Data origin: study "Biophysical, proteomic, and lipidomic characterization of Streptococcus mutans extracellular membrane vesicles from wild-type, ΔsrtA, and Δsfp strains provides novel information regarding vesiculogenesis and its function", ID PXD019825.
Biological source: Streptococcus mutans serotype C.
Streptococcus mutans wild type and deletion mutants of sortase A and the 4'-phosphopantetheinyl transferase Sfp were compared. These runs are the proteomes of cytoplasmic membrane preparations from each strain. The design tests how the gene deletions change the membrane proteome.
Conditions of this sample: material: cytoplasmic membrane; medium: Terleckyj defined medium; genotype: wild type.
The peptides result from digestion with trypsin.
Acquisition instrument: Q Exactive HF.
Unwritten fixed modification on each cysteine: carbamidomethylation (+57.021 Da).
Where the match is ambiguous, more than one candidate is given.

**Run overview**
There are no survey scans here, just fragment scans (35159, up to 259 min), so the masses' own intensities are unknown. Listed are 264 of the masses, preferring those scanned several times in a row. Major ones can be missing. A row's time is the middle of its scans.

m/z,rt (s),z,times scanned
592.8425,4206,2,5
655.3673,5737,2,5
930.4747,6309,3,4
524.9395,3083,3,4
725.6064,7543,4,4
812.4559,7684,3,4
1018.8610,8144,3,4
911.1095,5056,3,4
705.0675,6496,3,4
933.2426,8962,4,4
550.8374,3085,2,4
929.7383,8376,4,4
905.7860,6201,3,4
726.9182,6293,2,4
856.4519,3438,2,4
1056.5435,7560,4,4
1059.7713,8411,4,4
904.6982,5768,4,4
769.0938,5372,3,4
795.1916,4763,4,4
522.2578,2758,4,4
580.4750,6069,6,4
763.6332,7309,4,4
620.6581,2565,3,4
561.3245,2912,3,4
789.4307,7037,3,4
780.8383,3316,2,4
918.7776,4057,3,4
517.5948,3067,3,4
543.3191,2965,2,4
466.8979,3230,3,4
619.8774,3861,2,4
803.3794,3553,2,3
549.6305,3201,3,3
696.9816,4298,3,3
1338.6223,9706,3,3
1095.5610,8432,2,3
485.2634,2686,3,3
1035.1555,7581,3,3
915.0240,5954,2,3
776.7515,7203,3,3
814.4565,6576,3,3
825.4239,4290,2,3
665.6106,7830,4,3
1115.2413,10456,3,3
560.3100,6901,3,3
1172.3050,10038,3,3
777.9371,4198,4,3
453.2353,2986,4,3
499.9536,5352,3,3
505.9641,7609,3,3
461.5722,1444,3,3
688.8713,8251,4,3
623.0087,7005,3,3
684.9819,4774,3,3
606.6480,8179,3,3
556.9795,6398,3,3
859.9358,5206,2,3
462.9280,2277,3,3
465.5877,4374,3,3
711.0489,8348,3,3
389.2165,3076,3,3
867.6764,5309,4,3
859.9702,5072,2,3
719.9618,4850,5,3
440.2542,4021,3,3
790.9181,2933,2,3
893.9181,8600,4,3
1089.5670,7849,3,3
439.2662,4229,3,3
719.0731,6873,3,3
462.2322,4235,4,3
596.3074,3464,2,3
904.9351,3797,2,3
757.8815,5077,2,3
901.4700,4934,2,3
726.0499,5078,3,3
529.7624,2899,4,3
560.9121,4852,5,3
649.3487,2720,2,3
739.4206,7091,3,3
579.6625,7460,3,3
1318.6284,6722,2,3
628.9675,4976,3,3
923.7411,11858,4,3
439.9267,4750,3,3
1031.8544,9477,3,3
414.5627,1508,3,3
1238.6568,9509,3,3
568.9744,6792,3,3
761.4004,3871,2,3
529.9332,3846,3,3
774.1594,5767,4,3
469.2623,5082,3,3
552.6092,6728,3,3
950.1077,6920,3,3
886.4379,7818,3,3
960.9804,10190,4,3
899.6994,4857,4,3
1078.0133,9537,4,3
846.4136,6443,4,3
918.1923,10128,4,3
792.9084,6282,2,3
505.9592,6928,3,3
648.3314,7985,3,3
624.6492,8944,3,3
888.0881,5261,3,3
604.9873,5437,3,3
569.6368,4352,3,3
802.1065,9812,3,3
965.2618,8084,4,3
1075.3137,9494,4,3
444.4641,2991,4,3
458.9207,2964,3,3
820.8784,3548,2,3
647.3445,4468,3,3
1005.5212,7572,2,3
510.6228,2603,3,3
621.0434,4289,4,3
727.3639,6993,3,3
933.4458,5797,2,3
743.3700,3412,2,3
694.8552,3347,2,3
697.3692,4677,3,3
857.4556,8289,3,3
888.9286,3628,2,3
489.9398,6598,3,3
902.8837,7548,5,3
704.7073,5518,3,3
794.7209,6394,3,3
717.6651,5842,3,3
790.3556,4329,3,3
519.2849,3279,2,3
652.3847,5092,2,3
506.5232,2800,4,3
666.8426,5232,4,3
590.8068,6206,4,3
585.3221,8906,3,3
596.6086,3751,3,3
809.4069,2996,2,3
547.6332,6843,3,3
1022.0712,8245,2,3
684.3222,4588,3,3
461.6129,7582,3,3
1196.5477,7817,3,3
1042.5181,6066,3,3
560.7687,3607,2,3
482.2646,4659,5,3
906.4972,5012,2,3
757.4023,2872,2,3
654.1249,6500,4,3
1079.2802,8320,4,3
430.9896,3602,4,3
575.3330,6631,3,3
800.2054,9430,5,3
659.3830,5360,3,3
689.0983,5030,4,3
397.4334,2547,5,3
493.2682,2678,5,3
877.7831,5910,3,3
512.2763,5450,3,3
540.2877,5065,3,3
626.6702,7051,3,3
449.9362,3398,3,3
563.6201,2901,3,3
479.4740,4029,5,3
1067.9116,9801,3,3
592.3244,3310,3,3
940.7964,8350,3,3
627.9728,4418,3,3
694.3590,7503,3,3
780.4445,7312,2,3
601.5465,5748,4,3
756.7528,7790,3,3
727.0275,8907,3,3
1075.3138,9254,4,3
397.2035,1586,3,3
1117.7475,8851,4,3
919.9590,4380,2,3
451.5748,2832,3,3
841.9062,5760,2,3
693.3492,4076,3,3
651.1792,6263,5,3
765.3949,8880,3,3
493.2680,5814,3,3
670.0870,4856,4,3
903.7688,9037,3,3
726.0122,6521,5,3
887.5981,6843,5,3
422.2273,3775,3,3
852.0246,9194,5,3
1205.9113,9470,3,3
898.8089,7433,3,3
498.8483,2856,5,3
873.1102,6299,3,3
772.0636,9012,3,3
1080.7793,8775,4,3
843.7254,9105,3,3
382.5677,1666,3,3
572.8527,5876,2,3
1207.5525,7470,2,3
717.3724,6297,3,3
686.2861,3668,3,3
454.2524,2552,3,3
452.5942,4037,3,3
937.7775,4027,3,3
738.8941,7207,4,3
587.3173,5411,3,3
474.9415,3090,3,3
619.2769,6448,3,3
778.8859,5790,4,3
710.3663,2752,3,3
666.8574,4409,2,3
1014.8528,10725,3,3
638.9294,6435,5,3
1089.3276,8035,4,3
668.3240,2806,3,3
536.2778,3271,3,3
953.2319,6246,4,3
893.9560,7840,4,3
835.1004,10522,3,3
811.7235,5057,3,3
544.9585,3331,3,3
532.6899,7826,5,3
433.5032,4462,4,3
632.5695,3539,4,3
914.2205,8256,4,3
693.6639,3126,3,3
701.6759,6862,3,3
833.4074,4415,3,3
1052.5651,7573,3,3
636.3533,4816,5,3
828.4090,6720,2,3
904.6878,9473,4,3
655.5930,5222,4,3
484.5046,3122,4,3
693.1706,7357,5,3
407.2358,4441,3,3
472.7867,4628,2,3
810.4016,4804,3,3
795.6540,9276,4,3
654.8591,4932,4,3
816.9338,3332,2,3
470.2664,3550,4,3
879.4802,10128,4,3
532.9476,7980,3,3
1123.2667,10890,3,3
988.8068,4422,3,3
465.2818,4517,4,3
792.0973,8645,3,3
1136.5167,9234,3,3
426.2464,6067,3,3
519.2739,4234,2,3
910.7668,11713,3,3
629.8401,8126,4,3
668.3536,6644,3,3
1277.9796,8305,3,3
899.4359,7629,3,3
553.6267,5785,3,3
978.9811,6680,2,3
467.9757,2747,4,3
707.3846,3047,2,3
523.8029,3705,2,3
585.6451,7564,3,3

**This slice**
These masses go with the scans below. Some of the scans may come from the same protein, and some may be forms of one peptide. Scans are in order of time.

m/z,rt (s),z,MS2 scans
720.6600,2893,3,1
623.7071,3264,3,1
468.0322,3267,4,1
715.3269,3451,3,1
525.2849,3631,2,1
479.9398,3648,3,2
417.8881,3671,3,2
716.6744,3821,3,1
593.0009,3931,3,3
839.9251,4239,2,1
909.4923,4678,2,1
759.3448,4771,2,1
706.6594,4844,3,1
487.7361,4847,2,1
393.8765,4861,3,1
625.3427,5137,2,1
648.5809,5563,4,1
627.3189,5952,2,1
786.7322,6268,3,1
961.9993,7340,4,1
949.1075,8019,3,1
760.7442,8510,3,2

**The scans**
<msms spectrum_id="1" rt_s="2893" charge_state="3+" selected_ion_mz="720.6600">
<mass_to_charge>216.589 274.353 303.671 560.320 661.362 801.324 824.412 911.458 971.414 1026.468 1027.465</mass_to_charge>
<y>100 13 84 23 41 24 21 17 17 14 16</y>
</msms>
Identified fragments:
560.320 y(5)
661.362 y(6)
801.324 b(7)
824.412 y(7)
911.458 y(8)
971.414 b(9)
1026.468 y(9)
1027.465 y(9) isotope
Suggested sequence: HQTM[Oxidation]TADIGYDSYTASINR (highly likely, 90%)
Source protein: Lipoprotein (IGS65_006560, A0AAX1K0W3)

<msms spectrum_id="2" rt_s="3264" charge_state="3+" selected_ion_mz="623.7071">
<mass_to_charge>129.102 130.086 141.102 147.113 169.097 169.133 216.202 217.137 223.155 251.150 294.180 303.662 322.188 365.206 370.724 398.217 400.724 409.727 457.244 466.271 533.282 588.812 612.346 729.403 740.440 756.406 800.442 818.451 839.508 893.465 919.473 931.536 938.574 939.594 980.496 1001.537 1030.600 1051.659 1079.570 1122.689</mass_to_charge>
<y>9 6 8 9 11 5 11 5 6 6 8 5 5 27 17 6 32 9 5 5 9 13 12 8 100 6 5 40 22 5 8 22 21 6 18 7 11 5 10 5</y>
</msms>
Identified fragments:
129.102 y(1)-H2O
130.086 y(1)-NH3
147.113 y(1)
223.155 a(2)
251.150 b(2)
322.188 b(3)
365.206 b(7)-H2O^2
370.724 y(7)^2
398.217 int. PGSR
400.724 b(8)-H2O^2
409.727 b(8)^2
466.271 b(9)^2
533.282 b(5)
729.403 b(7)-H2O
740.440 y(7)
800.442 b(8)-H2O
818.451 b(8)
839.508 y(8)
931.536 b(9)
938.574 y(9)
1030.600 b(10)
1051.659 y(10)
1122.689 y(11)
Suggested sequence: HIAPNLTAIVVPGSRPVK (almost certain, 99%)
Source protein: 3-isopropylmalate dehydratase large subunit (leuC, Q8DTG4)
Likely co-fragmented peptide: APVSHIWYFK/2 at m/z 624.33, with b(2) 169.097, y(2) 294.180, y(3) 457.244, y(5) 756.406, y(6) 893.465, y(7) 980.496, y(8) 1079.570

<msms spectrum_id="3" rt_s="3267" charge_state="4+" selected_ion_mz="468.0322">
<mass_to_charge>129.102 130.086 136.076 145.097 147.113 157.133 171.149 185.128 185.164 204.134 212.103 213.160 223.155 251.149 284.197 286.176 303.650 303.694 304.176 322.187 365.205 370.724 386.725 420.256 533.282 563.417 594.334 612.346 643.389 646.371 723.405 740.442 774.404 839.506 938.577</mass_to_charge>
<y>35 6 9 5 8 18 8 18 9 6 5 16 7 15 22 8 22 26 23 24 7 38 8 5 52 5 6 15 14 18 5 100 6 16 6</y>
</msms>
Same neutral mass as scan 2, in a different charge state and at about the same time. Shared peaks include scan 2's b(2), b(3), b(5), y(1), y(7), y(7)^2, y(8) and y(9).
Identified fragments:
129.102 y(1)-H2O
130.086 y(1)-NH3
147.113 y(1)
157.133 int. IA-CO
185.128 int. IA
185.164 int. IV-CO
212.103 int. PN
213.160 int. IV
223.155 a(2)
251.149 b(2)
284.197 int. AIV
286.176 int. LTA
304.176 b(3)-H2O
322.187 b(3)
365.205 b(7)-H2O^2
370.724 y(7)^2
420.256 y(8)^2
533.282 b(5)
594.334 int. PGSRPV
643.389 y(6)
646.371 b(6)
740.442 y(7)
839.506 y(8)
938.577 y(9)
Suggested sequence: HIAPNLTAIVVPGSRPVK (almost certain, 99%)
Source protein: 3-isopropylmalate dehydratase large subunit (leuC, Q8DTG4)

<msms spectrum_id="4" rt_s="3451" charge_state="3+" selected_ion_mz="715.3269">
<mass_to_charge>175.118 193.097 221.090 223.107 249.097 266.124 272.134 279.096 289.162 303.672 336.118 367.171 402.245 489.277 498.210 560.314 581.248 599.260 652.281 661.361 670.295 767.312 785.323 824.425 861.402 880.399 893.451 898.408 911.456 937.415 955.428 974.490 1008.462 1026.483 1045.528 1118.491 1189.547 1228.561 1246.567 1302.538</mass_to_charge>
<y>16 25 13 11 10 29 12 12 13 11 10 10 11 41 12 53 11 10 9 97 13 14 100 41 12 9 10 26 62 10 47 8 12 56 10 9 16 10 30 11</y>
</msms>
Relative to scan 1, this peptide measures about 16.00 Da lighter. Shared peaks include that scan's y(5), y(6), y(7), y(8) and y(9). Shifted by that mass: that scan's b(7) to 785.323, b(9) to 955.428.
Identified fragments:
175.118 y(1)
193.097 int. GY-CO
221.090 int. GY
249.097 b(2)-NH3
266.124 b(2)
272.134 y(2)-NH3
279.096 int. YD
289.162 y(2)
336.118 int. GYD
367.171 b(3)
402.245 y(3)
489.277 y(4)
498.210 b(4)
560.314 y(5)
581.248 b(5)-H2O
599.260 b(5)
652.281 b(6)-H2O
661.361 y(6)
670.295 b(6)
767.312 b(7)-H2O
785.323 b(7)
824.425 y(7)
880.399 b(8)-H2O
893.451 y(8)-H2O
898.408 b(8)
911.456 y(8)
937.415 b(9)-H2O
955.428 b(9)
1026.483 y(9)
1118.491 b(10)
1189.547 y(10)
1228.561 y(11)-H2O
1246.567 y(11)
1302.538 b(12)-H2O
Suggested sequence: HQTMTADIGYDSYTASINR (almost certain, 99%)
Source protein: Lipoprotein (IGS65_006560, A0AAX1K0W3)

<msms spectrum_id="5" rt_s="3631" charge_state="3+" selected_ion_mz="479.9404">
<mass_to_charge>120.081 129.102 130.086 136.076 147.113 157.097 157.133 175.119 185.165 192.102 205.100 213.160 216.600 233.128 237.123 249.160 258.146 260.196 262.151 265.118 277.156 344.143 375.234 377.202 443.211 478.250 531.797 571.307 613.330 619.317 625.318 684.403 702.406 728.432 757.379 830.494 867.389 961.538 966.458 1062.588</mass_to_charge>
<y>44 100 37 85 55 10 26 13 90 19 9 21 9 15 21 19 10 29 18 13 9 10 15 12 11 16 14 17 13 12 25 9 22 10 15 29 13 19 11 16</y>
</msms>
Identified fragments:
129.102 y(1)-H2O
130.086 y(1)-NH3
136.076 imm(Y)
147.113 y(1)
185.165 a(2)
213.160 b(2)
237.123 int. YT-CO
249.160 int. LY-CO
260.196 y(2)
265.118 int. YT
277.156 int. LY
344.143 int. DDL
443.211 int. DDLV
531.797 y(9)^2
613.330 y(10)^2
702.406 y(6)
830.494 y(7)
961.538 y(8)
966.458 b(8)
1062.588 y(9)
Suggested sequence: VLYTMKDDLVLK (almost certain, 99%)
Source protein: Lipoprotein (IGS65_006560, A0AAX1K0W3)

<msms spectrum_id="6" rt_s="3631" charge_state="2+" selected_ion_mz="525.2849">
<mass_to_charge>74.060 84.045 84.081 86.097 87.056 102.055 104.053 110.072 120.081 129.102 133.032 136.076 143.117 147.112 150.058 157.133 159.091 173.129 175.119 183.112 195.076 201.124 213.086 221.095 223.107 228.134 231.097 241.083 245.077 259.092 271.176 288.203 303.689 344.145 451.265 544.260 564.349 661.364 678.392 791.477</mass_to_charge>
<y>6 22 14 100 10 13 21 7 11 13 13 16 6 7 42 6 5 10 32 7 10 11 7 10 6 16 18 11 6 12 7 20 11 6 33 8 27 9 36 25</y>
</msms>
Identified fragments:
84.045 imm(E-H2O)
86.097 imm(L/I)
87.056 imm(N)
102.055 a(1)
136.076 imm(Y)
175.119 y(1)
228.134 int. LN
231.097 a(2)
241.083 b(2)-H2O
259.092 b(2)
271.176 y(2)-NH3
288.203 y(2)
451.265 y(3)
564.349 y(4)
661.364 y(5)-NH3
678.392 y(5)
791.477 y(6)
Suggested sequence: EELNLYLR (almost certain, 99%)
Source protein: Lipoprotein (IGS65_006560, A0AAX1K0W3)

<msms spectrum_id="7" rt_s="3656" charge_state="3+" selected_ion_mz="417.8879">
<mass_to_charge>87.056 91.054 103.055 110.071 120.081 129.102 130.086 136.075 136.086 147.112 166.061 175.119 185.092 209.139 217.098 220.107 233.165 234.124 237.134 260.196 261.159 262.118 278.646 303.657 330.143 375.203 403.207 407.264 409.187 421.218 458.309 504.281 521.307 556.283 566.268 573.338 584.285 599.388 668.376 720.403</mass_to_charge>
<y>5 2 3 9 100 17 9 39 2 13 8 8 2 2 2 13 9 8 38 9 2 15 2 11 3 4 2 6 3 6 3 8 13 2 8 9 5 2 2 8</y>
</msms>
Identified fragments:
87.056 imm(N)
110.071 imm(H)
120.081 imm(F)
129.102 y(1)-H2O
130.086 y(1)-NH3
136.075 imm(Y)
147.112 y(1)
185.092 int. PS
209.139 a(2)
234.124 int. FN-CO
237.134 b(2)
260.196 y(2)
261.159 y(4)^2
262.118 int. FN
375.203 int. NFL
403.207 b(4)-H2O
407.264 y(3)
409.187 int. FNF
421.218 b(4)
504.281 y(4)-NH3
521.307 y(4)
556.283 a(5)
566.268 b(5)-H2O
584.285 b(5)
668.376 y(5)
Suggested sequence: VHPSYFNFLK (almost certain, 99%)
Source protein: Lipoprotein (IGS65_006560, A0AAX1K0W3)

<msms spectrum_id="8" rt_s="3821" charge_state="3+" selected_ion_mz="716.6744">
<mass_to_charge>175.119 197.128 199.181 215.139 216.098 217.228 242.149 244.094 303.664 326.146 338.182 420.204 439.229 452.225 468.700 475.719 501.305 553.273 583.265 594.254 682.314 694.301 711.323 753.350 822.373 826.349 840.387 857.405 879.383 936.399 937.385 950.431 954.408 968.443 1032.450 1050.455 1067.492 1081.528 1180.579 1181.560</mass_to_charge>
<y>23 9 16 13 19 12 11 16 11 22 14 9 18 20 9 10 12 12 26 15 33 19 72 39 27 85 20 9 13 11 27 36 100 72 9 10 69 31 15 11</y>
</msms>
Identified fragments:
175.119 y(1)
216.098 int. SQ
242.149 int. QI
244.094 int. NE
326.146 b(3)
338.182 y(2)
439.229 b(4)
452.225 y(3)
468.700 y(7)-H2O^2
475.719 b(9)-H2O^2
553.273 b(5)
583.265 y(4)
682.314 b(6)
694.301 y(5)-NH3
711.323 y(5)
753.350 b(7)
822.373 b(8)-H2O
826.349 y(6)
840.387 b(8)
936.399 y(7)-H2O
937.385 y(7)-NH3
950.431 b(9)-H2O
954.408 y(7)
968.443 b(9)
1067.492 y(8)
1081.528 b(10)
1180.579 y(9)
Suggested sequence: TSHINEASQILQDQMNYR (almost certain, 99%)
Source protein: ABC transporter ATP-binding protein (IGS65_003065, A0AAX1K4Q4)

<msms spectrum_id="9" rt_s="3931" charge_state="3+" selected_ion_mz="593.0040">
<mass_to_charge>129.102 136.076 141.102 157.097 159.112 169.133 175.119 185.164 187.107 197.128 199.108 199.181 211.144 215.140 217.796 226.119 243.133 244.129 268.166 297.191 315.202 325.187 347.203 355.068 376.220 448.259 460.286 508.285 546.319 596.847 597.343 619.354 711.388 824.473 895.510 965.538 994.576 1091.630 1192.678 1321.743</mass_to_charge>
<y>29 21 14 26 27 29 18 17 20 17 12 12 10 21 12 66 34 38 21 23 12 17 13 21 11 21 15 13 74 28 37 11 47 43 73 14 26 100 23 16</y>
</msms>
Identified fragments:
129.102 a(2)
157.097 b(2)
159.112 int. SV-CO
169.133 int. PV-CO
175.119 y(1)
187.107 int. SV
197.128 int. PV
199.108 int. TP
215.140 int. LT
226.119 b(3)-H2O
243.133 int. IE
244.129 b(3)
268.166 int. PVA
325.187 b(4)-H2O
347.203 y(3)
448.259 y(8)^2
460.286 y(4)
546.319 y(10)^2
596.847 y(11)^2
597.343 y(5)
711.388 y(6)
824.473 y(7)
895.510 y(8)
994.576 y(9)
1091.630 y(10)
1192.678 y(11)
Suggested sequence: VGSVIETPVALNHLTAR (almost certain, 99%)
Source protein: ABC transporter ATP-binding protein (IGS65_003065, A0AAX1K4Q4)

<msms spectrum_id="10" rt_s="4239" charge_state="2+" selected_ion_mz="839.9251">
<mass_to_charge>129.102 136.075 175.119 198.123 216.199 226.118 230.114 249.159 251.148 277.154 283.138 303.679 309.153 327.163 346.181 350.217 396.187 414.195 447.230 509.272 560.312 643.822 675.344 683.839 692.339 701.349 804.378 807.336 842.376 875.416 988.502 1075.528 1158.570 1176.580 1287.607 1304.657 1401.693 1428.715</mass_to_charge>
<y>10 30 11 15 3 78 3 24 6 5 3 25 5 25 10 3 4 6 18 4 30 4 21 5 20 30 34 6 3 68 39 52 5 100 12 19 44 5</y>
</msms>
Identified fragments: no ion series assigned
Suggested sequence: no reliable match
A peptide near this m/z would explain some peaks: LYPQTSLAEDITGNR/2 at m/z 839.42, with y(1) 175.119, b(2) 277.154, y(3) 346.181, y(4) 447.230, y(5) 560.312, y(6) 675.344, y(8) 875.416, y(9) 988.502, y(11) 1176.580, y(13) 1401.693

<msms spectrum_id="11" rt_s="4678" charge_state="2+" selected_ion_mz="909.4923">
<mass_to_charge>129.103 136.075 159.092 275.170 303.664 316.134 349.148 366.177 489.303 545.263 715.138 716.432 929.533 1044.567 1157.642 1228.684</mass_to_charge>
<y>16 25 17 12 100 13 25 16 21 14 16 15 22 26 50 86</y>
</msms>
Identified fragments:
129.103 y(1)-H2O
136.075 imm(Y)
275.170 y(2)
349.148 b(3)
489.303 y(4)
716.432 y(6)
929.533 y(8)
1044.567 y(9)
1157.642 y(10)
1228.684 y(11)
Suggested sequence: YGQQLALDNVNLTIQK (almost certain, 99%)
Source protein: ABC transporter ATP-binding protein (IGS65_003065, A0AAX1K4Q4)

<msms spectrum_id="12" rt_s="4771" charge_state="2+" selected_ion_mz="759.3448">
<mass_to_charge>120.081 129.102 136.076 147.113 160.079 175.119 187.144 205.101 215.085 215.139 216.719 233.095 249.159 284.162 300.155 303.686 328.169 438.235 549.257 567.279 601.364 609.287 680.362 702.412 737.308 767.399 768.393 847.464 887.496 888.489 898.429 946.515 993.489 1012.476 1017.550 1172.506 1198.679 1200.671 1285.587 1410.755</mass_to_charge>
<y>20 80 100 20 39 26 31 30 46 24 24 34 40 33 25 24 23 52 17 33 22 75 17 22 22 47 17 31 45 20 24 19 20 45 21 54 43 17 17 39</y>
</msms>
Identified fragments:
120.081 imm(F)
129.102 y(1)-H2O
147.113 y(1)
205.101 a(2)
215.085 b(2)-H2O
233.095 b(2)
328.169 b(3)-H2O
438.235 y(4)
567.279 y(5)
680.362 y(6)
767.399 y(7)
898.429 y(8)
1012.476 y(9)
1172.506 y(10)
1285.587 y(11)
Suggested sequence: MTICNMSIEFGSK (almost certain, 99%)
Source protein: 3-isopropylmalate dehydratase large subunit (leuC, Q8DTG4)

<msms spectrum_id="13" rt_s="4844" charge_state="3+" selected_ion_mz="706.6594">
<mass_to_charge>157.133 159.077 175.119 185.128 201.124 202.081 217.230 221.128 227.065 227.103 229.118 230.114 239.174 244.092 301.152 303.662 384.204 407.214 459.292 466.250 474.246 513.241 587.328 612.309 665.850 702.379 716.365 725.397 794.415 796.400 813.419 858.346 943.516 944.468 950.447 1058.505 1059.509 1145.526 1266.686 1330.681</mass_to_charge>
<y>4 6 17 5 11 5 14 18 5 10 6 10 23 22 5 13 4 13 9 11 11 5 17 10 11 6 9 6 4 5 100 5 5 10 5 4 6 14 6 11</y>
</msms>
Identified fragments: no ion series assigned
Suggested sequence: unknown

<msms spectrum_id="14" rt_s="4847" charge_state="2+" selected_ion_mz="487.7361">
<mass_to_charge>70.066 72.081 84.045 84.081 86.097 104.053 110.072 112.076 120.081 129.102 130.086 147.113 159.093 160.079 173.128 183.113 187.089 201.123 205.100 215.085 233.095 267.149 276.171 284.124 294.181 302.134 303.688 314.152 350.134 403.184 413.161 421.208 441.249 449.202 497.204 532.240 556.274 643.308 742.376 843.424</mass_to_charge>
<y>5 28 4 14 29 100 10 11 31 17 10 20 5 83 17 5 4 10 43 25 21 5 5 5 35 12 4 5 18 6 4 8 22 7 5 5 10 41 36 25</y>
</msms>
Identified fragments:
72.081 imm(V)
84.081 imm(K-NH3)
104.053 imm(M)
120.081 imm(F)
129.102 y(1)-H2O
130.086 y(1)-NH3
147.113 y(1)
173.128 int. TV-CO
183.113 int. TV-H2O
201.123 int. TV
205.100 a(2)
215.085 b(2)-H2O
233.095 b(2)
276.171 y(2)-H2O
284.124 int. VSD-H2O
294.181 y(2)
302.134 int. VSD
314.152 b(3)-H2O
350.134 int. SDF
403.184 int. TVSD
441.249 y(3)
449.202 int. VSDF
497.204 int. SDFF
556.274 y(4)
643.308 y(5)
742.376 y(6)
843.424 y(7)
Suggested sequence: MTVSDFFK (almost certain, 99%)
Source protein: Lipoprotein (IGS65_006560, A0AAX1K0W3)

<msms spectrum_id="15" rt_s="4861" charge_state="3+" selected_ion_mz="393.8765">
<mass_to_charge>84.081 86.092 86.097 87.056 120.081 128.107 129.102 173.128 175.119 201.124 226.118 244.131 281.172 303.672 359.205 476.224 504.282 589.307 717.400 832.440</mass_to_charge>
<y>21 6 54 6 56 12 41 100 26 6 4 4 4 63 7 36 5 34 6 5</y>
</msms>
Identified fragments:
84.081 imm(K-NH3)
86.097 imm(L/I)
120.081 imm(F)
173.128 a(2)
175.119 y(1)
201.124 b(2)
359.205 y(5)^2
476.224 y(3)
504.282 int. IFDK
589.307 y(4)
717.400 y(5)
Suggested sequence: SIFDKLWDR (almost certain, 99%)
Source protein: 3-isopropylmalate dehydratase large subunit (leuC, Q8DTG4)

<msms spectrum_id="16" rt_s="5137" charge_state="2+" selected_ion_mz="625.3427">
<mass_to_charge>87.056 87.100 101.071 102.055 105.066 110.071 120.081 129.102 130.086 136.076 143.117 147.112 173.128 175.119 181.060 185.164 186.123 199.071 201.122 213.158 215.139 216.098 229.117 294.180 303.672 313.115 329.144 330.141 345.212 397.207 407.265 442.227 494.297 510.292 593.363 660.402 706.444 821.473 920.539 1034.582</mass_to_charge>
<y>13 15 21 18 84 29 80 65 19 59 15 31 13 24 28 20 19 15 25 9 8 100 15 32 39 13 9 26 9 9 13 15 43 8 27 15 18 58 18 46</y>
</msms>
Identified fragments:
87.056 imm(N)
101.071 imm(Q)
120.081 imm(F)
129.102 y(1)-H2O
130.086 y(1)-NH3
147.112 y(1)
173.128 int. SL-CO
185.164 int. IV-CO
199.071 b(2)-NH3
201.122 int. SL
213.158 int. IV
216.098 b(2)
229.117 int. DI
294.180 y(2)
313.115 b(3)-NH3
329.144 int. NVD
330.141 b(3)
345.212 y(6)-NH3^2
407.265 y(3)
442.227 int. NVDI
494.297 y(4)
593.363 y(5)
706.444 y(6)
821.473 y(7)
920.539 y(8)
1034.582 y(9)
Suggested sequence: SQNVDIVSLFK (almost certain, 99%)
Source protein: Lipoprotein (IGS65_006560, A0AAX1K0W3)

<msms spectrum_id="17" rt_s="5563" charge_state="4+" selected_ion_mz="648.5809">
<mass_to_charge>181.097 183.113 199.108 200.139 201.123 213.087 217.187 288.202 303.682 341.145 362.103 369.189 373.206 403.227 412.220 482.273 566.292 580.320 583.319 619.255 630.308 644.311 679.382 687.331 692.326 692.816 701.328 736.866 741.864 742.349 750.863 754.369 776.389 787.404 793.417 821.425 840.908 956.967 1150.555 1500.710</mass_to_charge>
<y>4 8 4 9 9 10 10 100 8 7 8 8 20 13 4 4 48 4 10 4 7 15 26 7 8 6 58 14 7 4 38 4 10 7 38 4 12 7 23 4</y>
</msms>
Identified fragments:
181.097 int. PT-H2O
183.113 int. TV-H2O
199.108 int. PT
201.123 int. TV
213.087 int. PD
288.202 y(2)
369.189 b(3)
403.227 y(3)
412.220 int. NVPT
482.273 b(4)
566.292 y(4)
583.319 b(5)
644.311 b(11)^2
679.382 y(5)
692.326 b(12)-H2O^2
692.816 b(12)-NH3^2
701.328 b(12)^2
741.864 b(13)-H2O^2
742.349 b(13)-NH3^2
750.863 b(13)^2
776.389 y(6)-NH3
787.404 b(7)
793.417 y(6)
840.908 b(15)-H2O^2
1150.555 b(10)
1500.710 b(13)
Suggested sequence: RPDLTFGTFDHNVPTVNIYDIR with an M+1 precursor (almost certain, 99%)
Source protein: 3-isopropylmalate dehydratase large subunit (leuC, Q8DTG4)

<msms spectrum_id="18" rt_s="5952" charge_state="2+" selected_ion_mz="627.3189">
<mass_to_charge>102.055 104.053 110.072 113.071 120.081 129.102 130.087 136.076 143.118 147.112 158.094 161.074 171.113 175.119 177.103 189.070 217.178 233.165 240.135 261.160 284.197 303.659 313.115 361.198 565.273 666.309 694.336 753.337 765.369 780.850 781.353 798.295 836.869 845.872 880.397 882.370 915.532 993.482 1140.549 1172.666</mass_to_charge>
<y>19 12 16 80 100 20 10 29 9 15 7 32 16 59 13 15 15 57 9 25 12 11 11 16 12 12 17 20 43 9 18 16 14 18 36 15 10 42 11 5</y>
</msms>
Identified fragments:
102.055 imm(E)
120.081 imm(F)
158.094 y(1)-NH3
175.119 y(1)
233.165 a(2)
261.160 b(2)
361.198 y(2)
694.336 y(5)
765.369 y(6)
880.397 y(7)
993.482 y(8)
1140.549 y(9)
Suggested sequence: IFLDAGFEWR (almost certain, 99%)
Source protein: 3-isopropylmalate dehydratase large subunit (leuC, Q8DTG4)

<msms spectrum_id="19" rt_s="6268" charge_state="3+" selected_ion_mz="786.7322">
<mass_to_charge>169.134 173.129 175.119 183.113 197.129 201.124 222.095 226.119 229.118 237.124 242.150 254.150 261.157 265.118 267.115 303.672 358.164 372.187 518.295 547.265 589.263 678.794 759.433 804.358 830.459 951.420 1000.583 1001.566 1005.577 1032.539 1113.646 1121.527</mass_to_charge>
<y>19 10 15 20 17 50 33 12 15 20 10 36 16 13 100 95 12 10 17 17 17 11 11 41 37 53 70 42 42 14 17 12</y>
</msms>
Identified fragments: no ion series assigned
Suggested sequence: none found

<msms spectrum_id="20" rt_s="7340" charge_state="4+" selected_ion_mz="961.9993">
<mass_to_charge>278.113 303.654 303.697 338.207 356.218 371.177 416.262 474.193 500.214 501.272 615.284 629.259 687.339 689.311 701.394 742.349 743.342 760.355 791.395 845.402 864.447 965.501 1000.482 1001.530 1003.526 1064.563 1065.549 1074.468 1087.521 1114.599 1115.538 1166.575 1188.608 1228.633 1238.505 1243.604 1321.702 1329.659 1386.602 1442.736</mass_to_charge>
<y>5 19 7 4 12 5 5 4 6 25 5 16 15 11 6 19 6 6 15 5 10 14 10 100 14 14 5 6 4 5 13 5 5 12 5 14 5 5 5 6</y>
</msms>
Identified fragments:
338.207 b(3)-H2O
356.218 b(3)
371.177 int. PIC
500.214 int. PICE
501.272 y(8)^2
629.259 int. PICEE
742.349 int. PICEEI
791.395 y(6)
1000.482 b(9)-H2O
1001.530 y(8)
1114.599 y(9)
1188.608 b(11)
Suggested sequence: EILYNVDNGVATLTLNRPEVSNGFNIPICEEILK (about even, 60%); something unlisted (about even, 40%)
Source protein: Trans-2-decenoyl-[acyl-carrier-protein] isomerase (fabM, Q8DSN0), if the peptide is right

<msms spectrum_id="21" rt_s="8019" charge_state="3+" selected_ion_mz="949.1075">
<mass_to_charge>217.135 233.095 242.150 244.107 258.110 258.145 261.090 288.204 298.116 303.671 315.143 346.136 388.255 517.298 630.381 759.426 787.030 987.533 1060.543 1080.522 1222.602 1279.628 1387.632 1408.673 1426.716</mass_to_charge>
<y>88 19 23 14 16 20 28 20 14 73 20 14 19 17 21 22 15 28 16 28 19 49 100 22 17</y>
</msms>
Identified fragments:
233.095 a(2)
258.145 y(2)-NH3
261.090 b(2)
315.143 int. AGW
388.255 y(3)
517.298 y(4)
630.381 y(5)
759.426 y(6)
987.533 y(8)
1279.628 y(10)
1408.673 y(11)
Suggested sequence: EMVWQSSFAGWQEYEDLELELQK (highly likely, 90%)
Source protein: Trans-2-decenoyl-[acyl-carrier-protein] isomerase (fabM, Q8DSN0)

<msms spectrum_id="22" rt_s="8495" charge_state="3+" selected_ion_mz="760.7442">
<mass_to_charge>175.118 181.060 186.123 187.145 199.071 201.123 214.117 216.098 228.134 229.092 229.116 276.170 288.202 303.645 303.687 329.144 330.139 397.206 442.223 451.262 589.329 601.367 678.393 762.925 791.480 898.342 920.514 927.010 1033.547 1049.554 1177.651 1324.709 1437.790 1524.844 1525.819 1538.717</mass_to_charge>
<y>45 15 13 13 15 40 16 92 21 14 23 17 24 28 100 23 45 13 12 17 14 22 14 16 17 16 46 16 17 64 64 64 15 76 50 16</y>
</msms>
Compared with scan 16, this peptide measures about 1030.54 Da heavier. Recurring here: that scan's b(2) and b(3). Shifted by that mass: scan 16's y(1) to 1177.651 (y(9) here), y(2) to 1324.709 (y(10) here), y(3) to 1437.790 (y(11) here), y(4) to 1524.844 (y(12) here).
Identified fragments:
175.118 y(1)
186.123 int. NV-CO
199.071 b(2)-NH3
201.123 int. SL
214.117 int. NV
216.098 b(2)
228.134 int. LN
229.116 int. DI
276.170 int. FK
288.202 y(2)
329.144 int. NVD
330.139 b(3)
451.262 y(3)
589.329 y(9)^2
678.393 y(5)
762.925 y(12)^2
791.480 y(6)
920.514 y(7)
1049.554 y(8)
1177.651 y(9)
1324.709 y(10)
1437.790 y(11)
1524.844 y(12)
Suggested sequence: SQNVDIVSLFKEELNLYLR (almost certain, 99%)
Source protein: Lipoprotein (IGS65_006560, A0AAX1K0W3)

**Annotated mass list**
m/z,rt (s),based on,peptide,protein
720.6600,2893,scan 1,HQTM[Oxidation]TADIGYDSYTASINR,Lipoprotein (A0AAX1K0W3)
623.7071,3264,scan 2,HIAPNLTAIVVPGSRPVK,leuC
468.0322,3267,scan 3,HIAPNLTAIVVPGSRPVK,leuC
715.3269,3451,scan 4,HQTMTADIGYDSYTASINR,Lipoprotein (A0AAX1K0W3)
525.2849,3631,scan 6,EELNLYLR,Lipoprotein (A0AAX1K0W3)
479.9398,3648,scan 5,VLYTMKDDLVLK,Lipoprotein (A0AAX1K0W3)
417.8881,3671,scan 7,VHPSYFNFLK,Lipoprotein (A0AAX1K0W3)
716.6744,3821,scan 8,TSHINEASQILQDQMNYR,ABC transporter ATP-binding protein (A0AAX1K4Q4)
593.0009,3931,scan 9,VGSVIETPVALNHLTAR,ABC transporter ATP-binding protein (A0AAX1K4Q4)
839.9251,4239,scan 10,unknown,-
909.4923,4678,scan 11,YGQQLALDNVNLTIQK,ABC transporter ATP-binding protein (A0AAX1K4Q4)
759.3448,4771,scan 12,MTICNMSIEFGSK,leuC
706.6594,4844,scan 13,unknown,-
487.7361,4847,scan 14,MTVSDFFK,Lipoprotein (A0AAX1K0W3)
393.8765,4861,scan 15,SIFDKLWDR,leuC
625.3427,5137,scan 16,SQNVDIVSLFK,Lipoprotein (A0AAX1K0W3)
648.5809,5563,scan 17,RPDLTFGTFDHNVPTVNIYDIR with an M+1 precursor,leuC
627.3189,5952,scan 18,IFLDAGFEWR,leuC
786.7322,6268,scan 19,unknown,-
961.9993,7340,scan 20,EILYNVDNGVATLTLNRPEVSNGFNIPICEEILK (uncertain),"fabM, if the peptide is right"
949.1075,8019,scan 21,EMVWQSSFAGWQEYEDLELELQK,fabM
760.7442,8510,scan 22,SQNVDIVSLFKEELNLYLR,Lipoprotein (A0AAX1K0W3)

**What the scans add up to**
- Scans 1, 4, 5, 6, 7, 14, 16 and 22: 7 peptides of Lipoprotein (IGS65_006560, A0AAX1K0W3). These scans cover residues 44-51, 78-96, 142-163 and 175-193 of its 257 residues.
- Scans 2, 3, 12, 15, 17 and 18: 5 peptides of 3-isopropylmalate dehydratase large subunit (leuC, Q8DTG4). These scans cover residues 5-13, 54-75, 217-229, 357-374 and 385-394 of its 461 residues.
- Scans 8, 9 and 11: 3 peptides of ABC transporter ATP-binding protein (IGS65_003065, A0AAX1K4Q4). These scans cover residues 14-29, 79-95 and 233-250 of its 302 residues.